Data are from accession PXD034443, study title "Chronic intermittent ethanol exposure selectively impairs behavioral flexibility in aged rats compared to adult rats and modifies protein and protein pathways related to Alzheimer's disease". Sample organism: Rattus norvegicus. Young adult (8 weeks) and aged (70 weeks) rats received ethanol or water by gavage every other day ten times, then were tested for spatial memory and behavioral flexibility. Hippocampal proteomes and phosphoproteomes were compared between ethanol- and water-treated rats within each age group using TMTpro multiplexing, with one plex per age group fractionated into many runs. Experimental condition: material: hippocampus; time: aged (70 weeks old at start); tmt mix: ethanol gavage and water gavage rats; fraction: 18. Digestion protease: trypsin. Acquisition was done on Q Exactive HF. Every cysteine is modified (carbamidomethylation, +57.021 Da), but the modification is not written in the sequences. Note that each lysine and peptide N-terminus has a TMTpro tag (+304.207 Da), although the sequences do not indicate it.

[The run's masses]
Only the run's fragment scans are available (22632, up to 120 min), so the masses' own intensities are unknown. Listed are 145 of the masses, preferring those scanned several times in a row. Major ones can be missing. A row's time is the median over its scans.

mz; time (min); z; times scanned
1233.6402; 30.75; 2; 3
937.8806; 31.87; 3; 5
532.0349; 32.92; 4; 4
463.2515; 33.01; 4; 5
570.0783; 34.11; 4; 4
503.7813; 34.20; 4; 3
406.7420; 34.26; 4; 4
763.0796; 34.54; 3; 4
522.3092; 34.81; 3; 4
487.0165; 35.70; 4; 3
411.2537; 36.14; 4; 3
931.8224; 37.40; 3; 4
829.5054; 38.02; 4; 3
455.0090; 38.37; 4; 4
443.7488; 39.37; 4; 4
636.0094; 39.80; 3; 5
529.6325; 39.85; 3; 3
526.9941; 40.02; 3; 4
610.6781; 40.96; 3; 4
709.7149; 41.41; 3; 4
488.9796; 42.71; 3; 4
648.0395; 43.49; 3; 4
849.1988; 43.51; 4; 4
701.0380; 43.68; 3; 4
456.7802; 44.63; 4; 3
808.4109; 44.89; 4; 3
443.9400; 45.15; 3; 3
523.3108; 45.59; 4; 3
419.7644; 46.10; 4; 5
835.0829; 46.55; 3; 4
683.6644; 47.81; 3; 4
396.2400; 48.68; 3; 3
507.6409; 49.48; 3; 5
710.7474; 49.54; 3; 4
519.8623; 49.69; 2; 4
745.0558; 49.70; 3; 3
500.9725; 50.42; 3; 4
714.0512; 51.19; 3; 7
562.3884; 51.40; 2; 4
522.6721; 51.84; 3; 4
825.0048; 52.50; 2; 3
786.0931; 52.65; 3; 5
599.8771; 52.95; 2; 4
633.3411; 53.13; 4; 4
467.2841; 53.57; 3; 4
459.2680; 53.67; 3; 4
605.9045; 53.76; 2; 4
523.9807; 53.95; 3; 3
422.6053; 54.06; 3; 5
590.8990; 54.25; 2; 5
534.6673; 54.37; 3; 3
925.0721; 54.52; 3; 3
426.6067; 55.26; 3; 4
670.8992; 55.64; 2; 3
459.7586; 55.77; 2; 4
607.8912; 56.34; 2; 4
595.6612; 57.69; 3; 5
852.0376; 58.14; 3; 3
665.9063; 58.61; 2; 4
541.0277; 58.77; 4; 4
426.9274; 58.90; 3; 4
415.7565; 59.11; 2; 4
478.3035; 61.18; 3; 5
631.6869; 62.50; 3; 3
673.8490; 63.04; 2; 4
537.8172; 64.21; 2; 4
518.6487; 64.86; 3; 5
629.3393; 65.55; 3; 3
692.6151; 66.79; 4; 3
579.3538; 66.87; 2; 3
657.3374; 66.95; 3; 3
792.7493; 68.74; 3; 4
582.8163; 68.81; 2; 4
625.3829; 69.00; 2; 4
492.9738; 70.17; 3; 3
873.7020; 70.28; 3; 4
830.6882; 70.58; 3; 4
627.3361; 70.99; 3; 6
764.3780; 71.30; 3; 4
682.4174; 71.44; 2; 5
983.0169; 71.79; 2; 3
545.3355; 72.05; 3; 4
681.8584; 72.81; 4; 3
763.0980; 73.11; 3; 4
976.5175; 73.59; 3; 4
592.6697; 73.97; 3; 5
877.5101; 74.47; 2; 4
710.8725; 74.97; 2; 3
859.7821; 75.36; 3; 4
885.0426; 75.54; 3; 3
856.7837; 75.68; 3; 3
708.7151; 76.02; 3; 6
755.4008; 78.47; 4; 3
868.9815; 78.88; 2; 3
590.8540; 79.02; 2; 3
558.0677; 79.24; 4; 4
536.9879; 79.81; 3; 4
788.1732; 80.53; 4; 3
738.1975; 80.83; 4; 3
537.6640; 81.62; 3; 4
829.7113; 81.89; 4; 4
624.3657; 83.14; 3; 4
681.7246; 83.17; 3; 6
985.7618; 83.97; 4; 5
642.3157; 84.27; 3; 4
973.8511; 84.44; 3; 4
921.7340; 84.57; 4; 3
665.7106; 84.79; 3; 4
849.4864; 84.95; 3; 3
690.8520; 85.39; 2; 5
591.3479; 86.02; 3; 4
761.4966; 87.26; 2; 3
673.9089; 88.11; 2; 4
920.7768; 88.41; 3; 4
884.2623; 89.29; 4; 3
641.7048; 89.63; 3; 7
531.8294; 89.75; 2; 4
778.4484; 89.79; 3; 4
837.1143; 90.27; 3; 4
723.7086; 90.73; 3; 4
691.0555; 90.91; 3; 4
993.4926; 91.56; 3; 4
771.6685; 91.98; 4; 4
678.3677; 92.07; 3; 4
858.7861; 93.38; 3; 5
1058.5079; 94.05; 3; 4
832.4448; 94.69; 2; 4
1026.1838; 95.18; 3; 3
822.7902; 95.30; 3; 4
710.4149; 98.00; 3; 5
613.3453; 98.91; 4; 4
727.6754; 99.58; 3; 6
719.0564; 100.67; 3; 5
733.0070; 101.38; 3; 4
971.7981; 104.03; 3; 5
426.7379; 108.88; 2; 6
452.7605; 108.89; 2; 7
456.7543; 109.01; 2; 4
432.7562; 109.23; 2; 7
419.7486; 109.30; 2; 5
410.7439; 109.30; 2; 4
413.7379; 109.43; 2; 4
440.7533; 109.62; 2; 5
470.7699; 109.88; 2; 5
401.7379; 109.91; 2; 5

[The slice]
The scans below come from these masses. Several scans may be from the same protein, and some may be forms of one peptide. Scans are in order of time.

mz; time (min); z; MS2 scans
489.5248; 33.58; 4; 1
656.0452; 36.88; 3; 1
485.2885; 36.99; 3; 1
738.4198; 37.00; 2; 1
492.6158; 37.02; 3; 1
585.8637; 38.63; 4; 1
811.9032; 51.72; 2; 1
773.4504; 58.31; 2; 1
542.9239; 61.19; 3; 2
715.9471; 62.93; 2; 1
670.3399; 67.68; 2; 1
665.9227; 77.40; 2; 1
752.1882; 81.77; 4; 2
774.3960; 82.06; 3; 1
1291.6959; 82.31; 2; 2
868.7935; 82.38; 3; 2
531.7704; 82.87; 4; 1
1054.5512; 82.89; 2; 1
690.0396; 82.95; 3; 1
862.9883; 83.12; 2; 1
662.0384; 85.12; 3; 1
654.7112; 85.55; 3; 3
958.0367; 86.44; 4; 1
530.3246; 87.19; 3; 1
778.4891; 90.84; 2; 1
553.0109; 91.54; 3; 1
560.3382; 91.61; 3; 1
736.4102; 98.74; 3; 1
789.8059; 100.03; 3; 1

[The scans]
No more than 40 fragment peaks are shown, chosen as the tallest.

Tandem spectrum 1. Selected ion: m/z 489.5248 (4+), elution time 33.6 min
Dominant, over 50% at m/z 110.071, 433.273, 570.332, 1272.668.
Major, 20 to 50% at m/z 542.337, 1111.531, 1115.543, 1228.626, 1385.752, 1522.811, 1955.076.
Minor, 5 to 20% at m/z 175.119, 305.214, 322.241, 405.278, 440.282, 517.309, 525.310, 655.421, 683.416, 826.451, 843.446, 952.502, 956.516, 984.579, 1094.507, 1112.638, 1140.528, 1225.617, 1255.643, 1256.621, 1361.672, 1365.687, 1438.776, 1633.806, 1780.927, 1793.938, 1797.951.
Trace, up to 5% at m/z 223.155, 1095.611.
Best match: no reliable match

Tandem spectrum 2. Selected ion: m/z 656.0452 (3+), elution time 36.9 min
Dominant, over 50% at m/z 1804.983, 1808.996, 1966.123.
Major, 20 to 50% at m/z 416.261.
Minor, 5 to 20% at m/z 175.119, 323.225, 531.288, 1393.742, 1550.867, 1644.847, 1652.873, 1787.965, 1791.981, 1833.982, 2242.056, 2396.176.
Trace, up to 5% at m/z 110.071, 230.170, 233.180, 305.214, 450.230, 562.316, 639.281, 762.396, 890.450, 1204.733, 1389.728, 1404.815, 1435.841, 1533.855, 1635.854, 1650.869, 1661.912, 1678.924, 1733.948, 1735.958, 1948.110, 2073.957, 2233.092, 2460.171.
Best match: QEAEQLKN[Deamidated]QIR
Chance of being right: 99%
Labelled peaks:
175.119 y1
305.214 whole tag
416.261 y3
531.288 y4
562.316 b2
762.396 b4
890.450 b5
1204.733 y7
1404.815 y9
1435.841 b7
1533.855 y10
1550.867 b8
1661.912 b9-NH3
1678.924 b9
1966.123 prec

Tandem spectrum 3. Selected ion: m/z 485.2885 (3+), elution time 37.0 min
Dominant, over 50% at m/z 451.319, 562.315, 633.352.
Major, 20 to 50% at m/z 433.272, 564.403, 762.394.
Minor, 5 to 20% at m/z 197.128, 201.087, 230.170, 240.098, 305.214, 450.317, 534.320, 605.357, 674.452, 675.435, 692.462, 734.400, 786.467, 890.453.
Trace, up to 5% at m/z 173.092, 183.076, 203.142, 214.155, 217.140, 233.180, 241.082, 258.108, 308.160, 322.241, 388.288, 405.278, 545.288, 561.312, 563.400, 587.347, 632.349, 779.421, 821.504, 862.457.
Against scan 2, this peptide measures about 512.27 Da lighter. The peaks in common include that scan's b2, b4 and b5. Moved by the same mass: scan 2's y7 to 692.462 (y3 here).
Best match: QEAEQLK
Chance of being right: 99%
Labelled peaks:
173.092 internal EA-CO
183.076 internal EA-H2O
201.087 internal EA
240.098 internal EQ-H2O
258.108 internal EQ
305.214 whole tag
405.278 a1
433.272 b1
451.319 y1
534.320 a2
545.288 b2-NH3
562.315 b2
564.403 y2
605.357 a3
633.352 b3
674.452 y3-H2O
675.435 y3-NH3
692.462 y3
734.400 a4
762.394 b4
821.504 y4
862.457 a5
890.453 b5

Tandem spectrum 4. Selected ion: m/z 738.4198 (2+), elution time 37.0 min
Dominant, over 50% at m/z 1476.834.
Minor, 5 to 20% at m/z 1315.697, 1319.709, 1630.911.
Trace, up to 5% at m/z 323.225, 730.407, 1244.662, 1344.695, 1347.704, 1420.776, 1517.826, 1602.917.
Best match: QEAEQLK with a sodium ion in place of a proton (+21.982 Da) (unlocalised)
Chance of being right: 40%
Labelled peaks: none made

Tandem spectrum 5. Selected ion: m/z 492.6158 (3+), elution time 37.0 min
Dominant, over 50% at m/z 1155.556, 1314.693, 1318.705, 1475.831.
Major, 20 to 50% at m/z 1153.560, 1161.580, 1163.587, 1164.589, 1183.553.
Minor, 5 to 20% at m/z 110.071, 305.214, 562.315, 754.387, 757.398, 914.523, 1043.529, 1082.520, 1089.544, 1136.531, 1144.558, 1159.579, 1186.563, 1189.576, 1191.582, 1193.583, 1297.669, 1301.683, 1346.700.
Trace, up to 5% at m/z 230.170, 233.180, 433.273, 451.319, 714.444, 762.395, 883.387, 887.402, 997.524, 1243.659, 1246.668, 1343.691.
Best match: no confident match

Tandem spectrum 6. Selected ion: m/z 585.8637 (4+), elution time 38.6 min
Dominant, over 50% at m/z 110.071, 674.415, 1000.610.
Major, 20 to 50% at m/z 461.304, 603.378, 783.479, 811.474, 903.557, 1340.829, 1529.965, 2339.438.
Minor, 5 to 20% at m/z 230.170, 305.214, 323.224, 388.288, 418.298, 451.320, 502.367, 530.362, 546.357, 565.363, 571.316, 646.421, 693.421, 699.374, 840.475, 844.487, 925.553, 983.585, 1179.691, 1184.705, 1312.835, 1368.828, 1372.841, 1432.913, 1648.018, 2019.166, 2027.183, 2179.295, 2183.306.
Best match: LQGAHPKPPLQNK
Chance of being right: 99%
Labelled peaks:
110.071 imm(H)
305.214 whole tag
418.298 b1
451.320 y1
502.367 internal PK-CO
530.362 internal PK
546.357 b2
565.363 y2
603.378 b3
646.421 a4
674.415 b4
693.421 y3
783.479 a5
811.474 b5
903.557 y5
983.585 y6-NH3
1000.610 y6
1312.835 a7
1340.829 b7
1432.913 y7
1529.965 y8
1648.018 b10

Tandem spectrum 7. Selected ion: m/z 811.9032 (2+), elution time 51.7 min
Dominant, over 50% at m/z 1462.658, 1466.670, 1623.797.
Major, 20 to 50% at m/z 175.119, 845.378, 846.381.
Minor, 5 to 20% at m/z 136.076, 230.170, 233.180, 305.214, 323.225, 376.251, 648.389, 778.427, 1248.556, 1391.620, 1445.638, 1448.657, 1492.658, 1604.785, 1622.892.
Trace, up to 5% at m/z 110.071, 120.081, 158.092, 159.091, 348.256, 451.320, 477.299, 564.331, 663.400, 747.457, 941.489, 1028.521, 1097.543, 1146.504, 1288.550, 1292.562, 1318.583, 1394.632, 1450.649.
Best match: ATSVDYSSFADR
Chance of being right: 99%
Labelled peaks:
120.081 imm(F)
136.076 imm(Y)
158.092 y1-NH3
175.119 y1
305.214 whole tag
348.256 a1
376.251 b1
477.299 b2
564.331 b3
663.400 b4
778.427 b5
845.378 y7
941.489 b6
1028.521 b7
1097.543 b8-H2O
1146.504 y10

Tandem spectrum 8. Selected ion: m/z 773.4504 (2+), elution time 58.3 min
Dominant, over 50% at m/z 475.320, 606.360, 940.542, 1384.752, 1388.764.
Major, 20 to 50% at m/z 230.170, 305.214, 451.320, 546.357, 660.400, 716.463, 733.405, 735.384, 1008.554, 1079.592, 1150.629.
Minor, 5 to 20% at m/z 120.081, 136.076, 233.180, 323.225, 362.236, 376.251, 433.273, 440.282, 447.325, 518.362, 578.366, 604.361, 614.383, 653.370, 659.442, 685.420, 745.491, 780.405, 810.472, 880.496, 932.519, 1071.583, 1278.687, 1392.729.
Best match: GLMPGTAYK
Chance of being right: 99%
Labelled peaks:
136.076 imm(Y)
305.214 whole tag
362.236 b1
447.325 a2
451.320 y1
475.320 b2
578.366 a3
606.360 b3
614.383 y2
685.420 y3
932.519 b7
940.542 y6
1071.583 y7

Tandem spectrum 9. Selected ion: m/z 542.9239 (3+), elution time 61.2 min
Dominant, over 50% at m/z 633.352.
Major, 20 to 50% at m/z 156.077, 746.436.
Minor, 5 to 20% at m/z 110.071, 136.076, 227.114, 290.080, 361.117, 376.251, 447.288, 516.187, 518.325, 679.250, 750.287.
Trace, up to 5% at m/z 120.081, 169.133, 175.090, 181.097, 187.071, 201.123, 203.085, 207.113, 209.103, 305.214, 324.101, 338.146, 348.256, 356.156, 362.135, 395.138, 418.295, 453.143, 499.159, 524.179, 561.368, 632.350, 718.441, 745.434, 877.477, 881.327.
Best match: AAADLMAYCEAH
Chance of being right: 99%
Labelled peaks:
110.071 imm(H)
136.076 imm(Y)
156.077 y1
175.090 internal MA-CO
187.071 internal AD
203.085 internal MA
209.103 y2-H2O
227.114 y2
290.080 internal CE
305.214 whole tag
324.101 internal YC
338.146 y3-H2O
348.256 a1
356.156 y3
361.117 internal CEA
376.251 b1
395.138 internal AYC
447.288 b2
453.143 internal YCE
516.187 y4
518.325 b3
524.179 internal AYCE
633.352 b4
679.250 y5
718.441 a5
746.436 b5
750.287 y6
877.477 b6
881.327 y7

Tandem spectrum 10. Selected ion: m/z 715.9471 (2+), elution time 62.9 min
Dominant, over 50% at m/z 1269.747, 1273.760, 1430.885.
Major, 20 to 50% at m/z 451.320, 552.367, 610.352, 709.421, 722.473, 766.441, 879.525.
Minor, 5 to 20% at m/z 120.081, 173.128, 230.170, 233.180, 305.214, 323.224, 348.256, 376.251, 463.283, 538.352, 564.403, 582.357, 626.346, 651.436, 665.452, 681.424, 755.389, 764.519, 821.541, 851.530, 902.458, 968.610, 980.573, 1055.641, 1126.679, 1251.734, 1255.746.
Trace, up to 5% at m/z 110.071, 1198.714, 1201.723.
Best match: ASFVGITK
Chance of being right: 99%
Labelled peaks:
120.081 imm(F)
305.214 whole tag
348.256 a1
376.251 b1
451.320 y1
463.283 b2
552.367 y2
582.357 a3
610.352 b3
665.452 y3
681.424 a4
709.421 b4
722.473 y4
766.441 b5
821.541 y5
851.530 a6
879.525 b6
968.610 y6
980.573 b7
1055.641 y7
1430.885 prec

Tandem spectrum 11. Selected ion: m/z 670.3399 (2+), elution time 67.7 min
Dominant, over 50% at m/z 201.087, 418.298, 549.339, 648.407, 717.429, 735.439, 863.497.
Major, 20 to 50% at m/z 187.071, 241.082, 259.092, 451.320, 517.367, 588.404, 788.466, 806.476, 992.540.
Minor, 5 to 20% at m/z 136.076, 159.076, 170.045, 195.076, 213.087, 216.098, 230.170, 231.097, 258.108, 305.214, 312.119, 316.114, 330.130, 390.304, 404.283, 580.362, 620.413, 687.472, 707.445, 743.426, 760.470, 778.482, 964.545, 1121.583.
Best match: LMVSAGEEEA
Chance of being right: 99%
Labelled peaks:
159.076 internal SA
187.071 internal GE
201.087 y2-H2O
216.098 internal SAG
231.097 internal EE-CO
241.082 internal EE-H2O
258.108 internal AGE
259.092 internal EE
305.214 whole tag
316.114 internal GEE
330.130 y3-H2O
390.304 a1
418.298 b1
549.339 b2
620.413 a3
648.407 b3
707.445 a4
717.429 b4-H2O
735.439 b4
778.482 a5
788.466 b5-H2O
806.476 b5
863.497 b6
964.545 a7
992.540 b7
1121.583 b8

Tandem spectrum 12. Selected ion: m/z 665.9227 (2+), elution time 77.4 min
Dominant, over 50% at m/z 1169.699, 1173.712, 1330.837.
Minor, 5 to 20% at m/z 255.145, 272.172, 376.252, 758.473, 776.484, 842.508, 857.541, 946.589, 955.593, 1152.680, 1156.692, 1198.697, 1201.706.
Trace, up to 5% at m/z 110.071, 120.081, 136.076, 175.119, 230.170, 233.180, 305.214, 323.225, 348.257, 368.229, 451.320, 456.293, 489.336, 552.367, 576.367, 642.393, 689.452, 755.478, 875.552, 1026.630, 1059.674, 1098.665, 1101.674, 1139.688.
Best match: ALSLSVALPR
Chance of being right: 99%
Labelled peaks:
175.119 y1
255.145 y2-NH3
272.172 y2
305.214 whole tag
348.257 a1
368.229 y3-NH3
376.252 b1
456.293 y4
489.336 b2
576.367 b3
642.393 y6
689.452 b4
755.478 y7
758.473 b5-H2O
776.484 b5
842.508 y8
857.541 b6-H2O
875.552 b6
946.589 b7
955.593 y9
1059.674 b8
1330.837 prec

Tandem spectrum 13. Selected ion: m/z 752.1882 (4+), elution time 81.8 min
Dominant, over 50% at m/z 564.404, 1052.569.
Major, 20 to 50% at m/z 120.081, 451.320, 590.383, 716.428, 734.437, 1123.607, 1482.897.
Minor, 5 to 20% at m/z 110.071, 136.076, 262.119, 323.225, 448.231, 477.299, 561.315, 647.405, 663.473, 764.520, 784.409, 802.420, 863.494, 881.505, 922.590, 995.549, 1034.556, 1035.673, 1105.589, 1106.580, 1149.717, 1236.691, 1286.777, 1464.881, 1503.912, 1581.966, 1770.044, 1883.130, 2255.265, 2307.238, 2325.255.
Best match: TAIGSFNGALSTVPVHNLGTTVIK
Chance of being right: 99%
Labelled peaks:
110.071 imm(H)
120.081 imm(F)
262.119 internal FN
448.231 internal PVHN
451.320 y1
477.299 b2
561.315 internal PVHNL
564.404 y2
590.383 b3
647.405 b4
663.473 y3
716.428 b5-H2O
734.437 b5
764.520 y4
863.494 b6-H2O
881.505 b6
922.590 y6
995.549 b7
1034.556 b8-H2O
1035.673 y7
1052.569 b8
1105.589 b9-H2O
1106.580 b9-NH3
1123.607 b9
1149.717 y8
1236.691 b10
1286.777 y9
1464.881 y11-H2O
1482.897 y11
1581.966 y12
1770.044 y14
1883.130 y15
2255.265 y19-NH3
2325.255 b21-H2O

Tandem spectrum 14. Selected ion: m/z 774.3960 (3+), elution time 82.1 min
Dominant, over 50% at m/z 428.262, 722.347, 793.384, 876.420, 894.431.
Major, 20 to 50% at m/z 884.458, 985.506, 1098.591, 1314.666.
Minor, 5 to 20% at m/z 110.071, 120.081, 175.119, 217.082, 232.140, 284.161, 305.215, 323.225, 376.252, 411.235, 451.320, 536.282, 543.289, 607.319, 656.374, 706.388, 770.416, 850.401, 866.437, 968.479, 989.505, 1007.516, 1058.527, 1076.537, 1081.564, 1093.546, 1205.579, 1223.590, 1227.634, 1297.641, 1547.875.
Best match: ACADATLSQ[Deamidated]ITNNIDPVGR
Chance of being right: 99%
Labelled peaks:
175.119 y1
217.082 internal SQ[Deamidated]
232.140 y2
305.215 whole tag
376.252 b1
411.235 y4-NH3
428.262 y4
536.282 b2
543.289 y5
607.319 b3
656.374 y6
722.347 b4
770.416 y7
793.384 b5
866.437 a6
876.420 b6-H2O
884.458 y8
894.431 b6
968.479 y9-NH3
985.506 y9
989.505 b7-H2O
1007.516 b7
1076.537 b8-H2O
1081.564 y10-NH3
1098.591 y10
1205.579 b9-H2O
1223.590 b9
1227.634 y11
1297.641 y12-NH3
1314.666 y12

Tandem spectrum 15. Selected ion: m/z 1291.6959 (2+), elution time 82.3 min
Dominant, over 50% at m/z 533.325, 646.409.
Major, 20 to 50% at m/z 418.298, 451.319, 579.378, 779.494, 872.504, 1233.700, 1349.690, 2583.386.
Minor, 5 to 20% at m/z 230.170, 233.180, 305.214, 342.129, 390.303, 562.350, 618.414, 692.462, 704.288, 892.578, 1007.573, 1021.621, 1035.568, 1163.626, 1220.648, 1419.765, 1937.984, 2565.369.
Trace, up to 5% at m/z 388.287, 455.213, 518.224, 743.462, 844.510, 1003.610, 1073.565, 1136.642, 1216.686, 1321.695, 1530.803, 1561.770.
Best match: IDLPEYQGEPDEISIQK
Chance of being right: 99%
Labelled peaks:
305.214 whole tag
342.129 internal EPD
390.303 a1
418.298 b1
451.319 y1
455.213 internal DLPE
518.224 internal PEYQ
533.325 b2
562.350 y2-NH3
579.378 y2
618.414 a3
646.409 b3
692.462 y3
704.288 internal PEYQGE
743.462 b4
779.494 y4
844.510 a5
872.504 b5
892.578 y5
1003.610 y6-H2O
1007.573 a6
1021.621 y6
1035.568 b6
1136.642 y7
1163.626 b7
1220.648 b8
1233.700 y8
1321.695 a9
1349.690 b9
1419.765 y10
1530.803 y11-NH3
1561.770 b11

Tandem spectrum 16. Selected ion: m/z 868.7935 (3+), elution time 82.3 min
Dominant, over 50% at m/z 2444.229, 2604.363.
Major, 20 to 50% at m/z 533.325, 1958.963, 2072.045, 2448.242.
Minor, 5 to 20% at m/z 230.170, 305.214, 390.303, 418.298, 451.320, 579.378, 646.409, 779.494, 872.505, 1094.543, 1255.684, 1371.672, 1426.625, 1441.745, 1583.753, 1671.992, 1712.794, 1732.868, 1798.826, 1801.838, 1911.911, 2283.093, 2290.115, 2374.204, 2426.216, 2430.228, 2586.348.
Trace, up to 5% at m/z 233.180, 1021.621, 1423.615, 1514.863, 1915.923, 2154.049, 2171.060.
Relative to scan 15, the neutral mass is about 21.98 Da heavier. Recurring here: that scan's b1, b2, b3, b5, y1, y2, y4 and y6. Moved by the same mass: scan 15's b11 to 1583.753, y8 to 1255.684, y10 to 1441.745.
Best match: IDLPEYQGEPDEISIQK plus a sodium ion in place of a proton (+21.982 Da), site not determined
Chance of being right: 90%
Labelled peaks:
305.214 whole tag
390.303 a1
418.298 b1
451.320 y1
533.325 b2
579.378 y2
646.409 b3
779.494 y4
872.505 b5
1021.621 y6
1255.684 y8
1441.745 y10
1583.753 b11
1712.794 b12
1732.868 y12
1958.963 y14
2072.045 y15
2154.049 b16
2604.363 prec

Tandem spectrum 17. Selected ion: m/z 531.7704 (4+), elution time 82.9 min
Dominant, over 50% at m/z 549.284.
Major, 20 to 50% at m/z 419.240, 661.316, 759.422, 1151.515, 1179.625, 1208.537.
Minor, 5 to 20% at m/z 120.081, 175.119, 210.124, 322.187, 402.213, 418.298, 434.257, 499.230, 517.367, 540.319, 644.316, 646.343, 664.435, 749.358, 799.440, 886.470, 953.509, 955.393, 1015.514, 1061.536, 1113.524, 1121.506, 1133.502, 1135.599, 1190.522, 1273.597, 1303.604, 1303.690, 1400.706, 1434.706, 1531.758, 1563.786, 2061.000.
Best match: EDPLLTPVPASENPFR and a calcium ion in place of two protons (+37.947 Da), position not fixed by the fragments
Chance of being right: 90%
Labelled peaks:
120.081 imm(F)
175.119 y1
210.124 y3++
322.187 y2
402.213 y3-NH3
419.240 y3
434.257 b1
549.284 b2
646.343 b3
759.422 b4
955.393 y8
1133.502 y10-H2O
1151.515 y10

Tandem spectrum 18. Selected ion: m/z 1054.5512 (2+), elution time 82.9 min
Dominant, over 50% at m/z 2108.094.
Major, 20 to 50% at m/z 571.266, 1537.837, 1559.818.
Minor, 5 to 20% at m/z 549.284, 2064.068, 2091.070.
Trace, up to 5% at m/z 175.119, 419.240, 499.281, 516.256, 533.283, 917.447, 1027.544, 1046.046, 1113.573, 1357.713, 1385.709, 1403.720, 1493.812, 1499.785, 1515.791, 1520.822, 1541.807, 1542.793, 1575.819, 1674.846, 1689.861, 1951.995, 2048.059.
Best match: EDPLLTPVPASENPFR with a sodium ion in place of a proton (+21.982 Da) (unlocalised)
Chance of being right: 40%
Labelled peaks:
175.119 y1
419.240 y3
516.256 y4-NH3
533.283 y4
571.266 b2
917.447 y8
1046.046 prec-NH3++
1113.573 y10
1520.822 y14-NH3
1537.837 y14
1575.819 b12
1674.846 y15
1689.861 b13
2108.094 prec

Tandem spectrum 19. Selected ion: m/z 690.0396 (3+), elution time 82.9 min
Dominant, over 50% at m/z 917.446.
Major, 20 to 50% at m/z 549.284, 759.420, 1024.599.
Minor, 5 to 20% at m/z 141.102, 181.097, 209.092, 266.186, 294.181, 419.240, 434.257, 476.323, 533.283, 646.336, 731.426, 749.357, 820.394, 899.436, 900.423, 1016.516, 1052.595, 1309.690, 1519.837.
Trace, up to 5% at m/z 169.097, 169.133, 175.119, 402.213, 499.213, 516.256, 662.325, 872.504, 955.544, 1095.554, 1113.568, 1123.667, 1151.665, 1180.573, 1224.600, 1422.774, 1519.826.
Against scan 17, the neutral mass is about 55.96 Da lighter. Recurring here: scan 17's b1, b2, b3, b4, y1 and y3.
Best match: EDPLLT[Dehydrated]PVPASENPFR
Chance of being right: 90%
Labelled peaks:
141.102 internal PA-CO
169.097 internal PA
175.119 y1
181.097 internal T[Dehydrated]P
294.181 internal LT[Dehydrated]P
402.213 y3-NH3
419.240 y3
434.257 b1
499.213 internal PASEN
516.256 y4-NH3
533.283 y4
549.284 b2
646.336 b3
662.325 y5
731.426 a4
749.357 y6
759.420 b4
820.394 y7
872.504 b5
899.436 y8-H2O
900.423 y8-NH3
917.446 y8
955.544 b6
1016.516 y9
1024.599 a7
1052.595 b7
1095.554 y10-H2O
1113.568 y10
1123.667 a8
1151.665 b8
1309.690 y12
1422.774 y13
1519.826 y14

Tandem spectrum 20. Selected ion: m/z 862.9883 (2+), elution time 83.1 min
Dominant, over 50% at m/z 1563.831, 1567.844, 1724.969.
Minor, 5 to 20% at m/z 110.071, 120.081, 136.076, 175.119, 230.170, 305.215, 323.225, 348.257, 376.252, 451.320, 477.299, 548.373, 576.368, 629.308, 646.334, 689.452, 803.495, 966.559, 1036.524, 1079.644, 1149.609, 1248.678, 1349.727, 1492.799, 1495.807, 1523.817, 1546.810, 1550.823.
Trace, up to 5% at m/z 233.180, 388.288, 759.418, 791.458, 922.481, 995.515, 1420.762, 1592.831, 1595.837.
Best match: ATVLNYLPTCIR
Chance of being right: 99%
Labelled peaks:
136.076 imm(Y)
175.119 y1
305.215 whole tag
348.257 a1
376.252 b1
477.299 b2
548.373 a3
576.368 b3
629.308 y5-NH3
646.334 y5
689.452 b4
759.418 y6
803.495 b5
922.481 y7
966.559 b6
1036.524 y8
1079.644 b7
1149.609 y9
1248.678 y10
1349.727 y11
1724.969 prec

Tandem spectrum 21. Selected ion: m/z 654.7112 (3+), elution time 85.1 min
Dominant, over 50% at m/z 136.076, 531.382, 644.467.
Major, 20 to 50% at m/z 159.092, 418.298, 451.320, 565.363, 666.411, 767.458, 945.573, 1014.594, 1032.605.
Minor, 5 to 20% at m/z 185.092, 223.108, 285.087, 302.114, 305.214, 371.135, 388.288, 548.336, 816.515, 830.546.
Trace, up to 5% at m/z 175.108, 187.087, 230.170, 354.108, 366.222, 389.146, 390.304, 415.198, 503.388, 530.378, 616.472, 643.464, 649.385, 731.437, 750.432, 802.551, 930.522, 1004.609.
Best match: LIIWDSYTTNK
Chance of being right: 99%
Labelled peaks:
136.076 imm(Y)
159.092 imm(W)
302.114 internal WD
305.214 whole tag
371.135 internal WDS-H2O
389.146 internal WDS
390.304 a1
415.198 internal IWD
418.298 b1
451.320 y1
503.388 a2
531.382 b2
548.336 y2-NH3
565.363 y2
616.472 a3
644.467 b3
649.385 y3-NH3
666.411 y3
750.432 y4-NH3
767.458 y4
802.551 a4
830.546 b4
930.522 y5
945.573 b5
1004.609 a6
1014.594 b6-H2O
1032.605 b6

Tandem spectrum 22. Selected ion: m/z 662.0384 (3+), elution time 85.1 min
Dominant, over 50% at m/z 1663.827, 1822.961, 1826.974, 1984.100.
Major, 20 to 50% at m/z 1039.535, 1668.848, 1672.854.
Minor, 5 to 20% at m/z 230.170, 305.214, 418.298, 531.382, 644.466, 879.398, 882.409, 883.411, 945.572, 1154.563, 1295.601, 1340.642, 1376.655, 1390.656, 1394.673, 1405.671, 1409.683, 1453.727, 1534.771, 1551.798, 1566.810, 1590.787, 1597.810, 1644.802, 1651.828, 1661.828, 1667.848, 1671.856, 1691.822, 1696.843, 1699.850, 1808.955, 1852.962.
Best match: no confident match

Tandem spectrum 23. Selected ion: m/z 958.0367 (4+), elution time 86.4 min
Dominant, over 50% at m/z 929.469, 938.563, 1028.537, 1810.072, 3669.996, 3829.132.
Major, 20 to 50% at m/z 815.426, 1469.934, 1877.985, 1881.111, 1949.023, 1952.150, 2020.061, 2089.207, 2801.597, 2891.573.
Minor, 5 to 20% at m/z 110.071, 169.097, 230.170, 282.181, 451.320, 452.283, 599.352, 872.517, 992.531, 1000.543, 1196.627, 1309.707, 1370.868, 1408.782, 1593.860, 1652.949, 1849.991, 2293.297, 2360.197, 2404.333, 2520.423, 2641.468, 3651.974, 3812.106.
Best match: FFTDNVPALVQGFHAAPQDVKPNYLK
Chance of being right: 99%
Labelled peaks:
110.071 imm(H)
169.097 internal PA
282.181 internal PAL
451.320 y1
452.283 b1
599.352 b2
815.426 b4
872.517 internal PQDVK
929.469 b5
938.563 y5
1000.543 a6
1028.537 b6
1196.627 b8
1309.707 b9
1370.868 y6
1408.782 b10
1469.934 y7
1593.860 b12
1810.072 y10
1849.991 a14
1877.985 b14
1881.111 y11
1949.023 b15
1952.150 y12
2020.061 b16
2089.207 y13
2293.297 y15
2360.197 b19
2404.333 y16-NH3
2520.423 y17
2801.597 y20
2891.573 b21
3829.132 prec

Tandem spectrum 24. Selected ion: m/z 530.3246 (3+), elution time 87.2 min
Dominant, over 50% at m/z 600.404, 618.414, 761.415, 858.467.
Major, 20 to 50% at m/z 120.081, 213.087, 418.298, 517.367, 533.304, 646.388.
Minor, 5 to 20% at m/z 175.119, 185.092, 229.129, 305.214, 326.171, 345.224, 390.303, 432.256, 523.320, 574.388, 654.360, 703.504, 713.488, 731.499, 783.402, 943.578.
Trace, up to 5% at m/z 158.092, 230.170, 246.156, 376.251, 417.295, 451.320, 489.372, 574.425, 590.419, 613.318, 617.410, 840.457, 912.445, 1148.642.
Best match: LVTLPDITSVAR
Chance of being right: 99%
Labelled peaks:
158.092 y1-NH3
175.119 y1
185.092 internal PD-CO
213.087 internal PD
229.129 y2-NH3
246.156 y2
305.214 whole tag
326.171 internal LPD
345.224 y3
390.303 a1
418.298 b1
432.256 y4
489.372 a2
517.367 b2
533.304 y5
590.419 a3
600.404 b3-H2O
613.318 internal PDITSV
618.414 b3
646.388 y6
703.504 a4
713.488 b4-H2O
731.499 b4
761.415 y7
840.457 y8-H2O
858.467 y8
943.578 b6

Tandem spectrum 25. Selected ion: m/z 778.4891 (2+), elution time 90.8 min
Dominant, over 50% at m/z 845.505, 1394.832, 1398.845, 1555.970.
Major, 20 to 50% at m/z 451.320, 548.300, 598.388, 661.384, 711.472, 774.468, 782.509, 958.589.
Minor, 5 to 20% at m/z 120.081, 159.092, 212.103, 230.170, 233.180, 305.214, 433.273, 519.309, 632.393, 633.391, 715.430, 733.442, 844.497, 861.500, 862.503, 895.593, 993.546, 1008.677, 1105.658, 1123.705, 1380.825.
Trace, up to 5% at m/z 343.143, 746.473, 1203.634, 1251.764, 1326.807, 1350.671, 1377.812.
Best match: QDILAIFK
Chance of being right: 99%
Labelled peaks:
120.081 imm(F)
305.214 whole tag
433.273 b1
451.320 y1
548.300 b2
598.388 y2
633.391 a3
661.384 b3
711.472 y3
746.473 a4
774.468 b4
782.509 y4
845.505 b5
895.593 y5
958.589 b6
1008.677 y6
1105.658 b7
1123.705 y7
1555.970 prec

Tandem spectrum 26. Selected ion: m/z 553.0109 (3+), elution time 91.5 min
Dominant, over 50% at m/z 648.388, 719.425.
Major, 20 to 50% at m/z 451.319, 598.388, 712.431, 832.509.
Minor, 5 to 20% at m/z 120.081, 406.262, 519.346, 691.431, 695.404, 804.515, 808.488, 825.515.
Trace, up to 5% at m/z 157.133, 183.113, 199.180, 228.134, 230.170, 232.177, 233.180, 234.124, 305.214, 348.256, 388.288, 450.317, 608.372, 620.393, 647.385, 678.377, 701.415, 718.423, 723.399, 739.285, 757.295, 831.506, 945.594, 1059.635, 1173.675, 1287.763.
Best match: TLEAILNFK
Chance of being right: 99%
Labelled peaks:
120.081 imm(F)
228.134 internal LN
305.214 whole tag
406.262 b1
451.319 y1
519.346 b2
598.388 y2
620.393 a3
648.388 b3
691.431 a4
695.404 y3-NH3
701.415 b4-H2O
712.431 y3
719.425 b4
804.515 a5
808.488 y4-NH3
825.515 y4
832.509 b5
945.594 b6
1059.635 b7

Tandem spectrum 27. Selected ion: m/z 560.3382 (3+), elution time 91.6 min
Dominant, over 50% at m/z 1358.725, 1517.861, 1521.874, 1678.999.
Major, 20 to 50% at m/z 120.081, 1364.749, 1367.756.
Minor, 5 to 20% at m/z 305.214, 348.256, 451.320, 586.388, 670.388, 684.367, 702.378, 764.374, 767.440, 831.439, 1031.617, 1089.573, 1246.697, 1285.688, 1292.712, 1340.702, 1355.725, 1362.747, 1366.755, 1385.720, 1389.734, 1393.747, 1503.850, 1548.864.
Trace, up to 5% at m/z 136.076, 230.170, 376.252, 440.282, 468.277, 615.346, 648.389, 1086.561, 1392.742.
Best match: no confident match

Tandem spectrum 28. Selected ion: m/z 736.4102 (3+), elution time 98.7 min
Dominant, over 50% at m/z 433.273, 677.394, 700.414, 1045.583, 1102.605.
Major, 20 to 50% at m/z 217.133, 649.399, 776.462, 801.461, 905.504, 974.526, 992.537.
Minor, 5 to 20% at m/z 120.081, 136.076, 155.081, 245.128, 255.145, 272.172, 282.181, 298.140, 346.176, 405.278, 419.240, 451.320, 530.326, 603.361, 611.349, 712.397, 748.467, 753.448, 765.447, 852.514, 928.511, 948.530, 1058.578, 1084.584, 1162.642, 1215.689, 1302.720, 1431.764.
Best match: QPFVESLGPFTPAIFPR
Chance of being right: 99%
Labelled peaks:
120.081 imm(F)
155.081 internal GP
217.133 internal PF-CO
245.128 internal PF
255.145 y2-NH3
272.172 y2
282.181 internal PAI
346.176 internal PFT
405.278 a1
419.240 y3
433.273 b1
530.326 b2
603.361 y5
649.399 a3
677.394 b3
700.414 y6
748.467 a4
776.462 b4
801.461 y7
905.504 b5
948.530 y8
974.526 b6-H2O
992.537 b6
1045.583 y9
1084.584 y10-H2O
1102.605 y10
1162.642 b8
1215.689 y11
1302.720 y12
1431.764 y13

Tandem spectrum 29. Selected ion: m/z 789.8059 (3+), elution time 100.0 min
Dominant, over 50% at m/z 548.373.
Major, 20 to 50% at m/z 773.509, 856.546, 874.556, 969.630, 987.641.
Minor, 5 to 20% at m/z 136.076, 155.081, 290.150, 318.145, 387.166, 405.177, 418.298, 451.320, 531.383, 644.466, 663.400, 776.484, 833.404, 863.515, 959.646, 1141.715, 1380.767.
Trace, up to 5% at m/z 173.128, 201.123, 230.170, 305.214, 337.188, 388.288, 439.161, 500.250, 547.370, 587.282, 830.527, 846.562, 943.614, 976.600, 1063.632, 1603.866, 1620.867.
Best match: LLLETLPGYSLSLDPK
Chance of being right: 99%
Labelled peaks:
136.076 imm(Y)
155.081 internal PG
173.128 internal SL-CO
201.123 internal SL
305.214 whole tag
318.145 internal PGY
405.177 internal PGYS
418.298 b1
451.320 y1
531.383 b2
548.373 y2
644.466 b3
663.400 y3
773.509 b4
776.484 y4
846.562 a5
856.546 b5-H2O
863.515 y5
874.556 b5
959.646 a6
969.630 b6-H2O
976.600 y6
987.641 b6
1063.632 y7
1141.715 b8
1380.767 y10

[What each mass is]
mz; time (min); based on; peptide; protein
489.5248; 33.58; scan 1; unknown; -
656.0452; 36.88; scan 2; QEAEQLKN[Deamidated]QIR; Gnb1
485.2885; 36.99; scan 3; QEAEQLK; Gnb1 (or a close relative)
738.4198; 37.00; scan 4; QEAEQLK, carrying a sodium ion in place of a proton (+21.982 Da) at an undetermined site (only a guess); Gnb1 (or a close relative), if the peptide is right
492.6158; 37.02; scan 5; unknown; -
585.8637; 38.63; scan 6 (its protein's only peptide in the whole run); LQGAHPKPPLQNK; Cgnl1 (rests on one peptide)
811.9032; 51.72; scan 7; ATSVDYSSFADR; C2cd5
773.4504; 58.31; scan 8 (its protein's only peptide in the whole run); GLMPGTAYK; Nrcam (rests on one peptide)
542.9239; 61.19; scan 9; AAADLMAYCEAH; Guanine nucleotide-binding protein subunit gamma (A0A9X9ZA26)
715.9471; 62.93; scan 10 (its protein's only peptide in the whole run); ASFVGITK; Sv2b (rests on one peptide)
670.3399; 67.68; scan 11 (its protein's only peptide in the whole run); LMVSAGEEEA; Smpd3 (rests on one peptide)
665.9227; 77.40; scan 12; ALSLSVALPR; Mms19
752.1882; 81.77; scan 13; TAIGSFNGALSTVPVHNLGTTVIK; Acat2
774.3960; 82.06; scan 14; ACADATLSQ[Deamidated]ITNNIDPVGR; Gnb1
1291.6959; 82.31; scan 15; IDLPEYQGEPDEISIQK; Itpa
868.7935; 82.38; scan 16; IDLPEYQGEPDEISIQK with a sodium ion in place of a proton (+21.982 Da); the site is not settled; Itpa
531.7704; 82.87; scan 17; EDPLLTPVPASENPFR and a calcium ion in place of two protons (+37.947 Da), position not fixed by the fragments; Guanine nucleotide-binding protein subunit gamma (A0A9X9ZA26)
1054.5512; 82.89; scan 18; EDPLLTPVPASENPFR and a sodium ion in place of a proton (+21.982 Da), position not fixed by the fragments (only a guess); Guanine nucleotide-binding protein subunit gamma (A0A9X9ZA26), if the peptide is right
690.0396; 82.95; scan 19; EDPLLT[Dehydrated]PVPASENPFR; Guanine nucleotide-binding protein subunit gamma (A0A9X9ZA26)
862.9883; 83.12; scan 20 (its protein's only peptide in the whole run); ATVLNYLPTCIR; A2m (rests on one peptide)
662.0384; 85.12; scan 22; unknown; -
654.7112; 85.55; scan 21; LIIWDSYTTNK; Gnb1 (or a close relative)
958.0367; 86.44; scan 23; FFTDNVPALVQGFHAAPQDVKPNYLK; Mms19
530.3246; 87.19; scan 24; LVTLPDITSVAR; Sdsl
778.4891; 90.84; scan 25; QDILAIFK; Arfgap3
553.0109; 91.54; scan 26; TLEAILNFK; Trappc9
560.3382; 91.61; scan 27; unknown; -
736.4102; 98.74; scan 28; QPFVESLGPFTPAIFPR; Agt
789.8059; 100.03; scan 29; LLLETLPGYSLSLDPK; Trappc9

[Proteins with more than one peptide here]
- Scans 2, 3, 14 and 21: 4 peptides of Guanine nucleotide-binding protein G(I)/G(S)/G(T) subunit beta-1 (Gnb1, P54311). These scans cover residues 9-19, 24-42 and 79-89 of its 340 residues. 2 of the peptides could also come from a close relative. Scan 4 may belong here too.
- Scans 9, 17 and 19: 2 peptides of Guanine nucleotide-binding protein subunit gamma (A0A9X9ZA26). These scans cover residues 33-44 and 47-62 of its 71 residues. Scan 18 may belong here too.
- Scans 12 and 23: 2 peptides of MMS19 nucleotide excision repair protein (Mms19, M0R6T4). These scans cover residues 116-125 and 869-894 of its 1031 residues.
- Scans 26 and 29: 2 peptides of Trafficking protein particle complex subunit 9 (Trappc9, E9PU02). These scans cover residues 422-437 and 844-852 of its 1139 residues.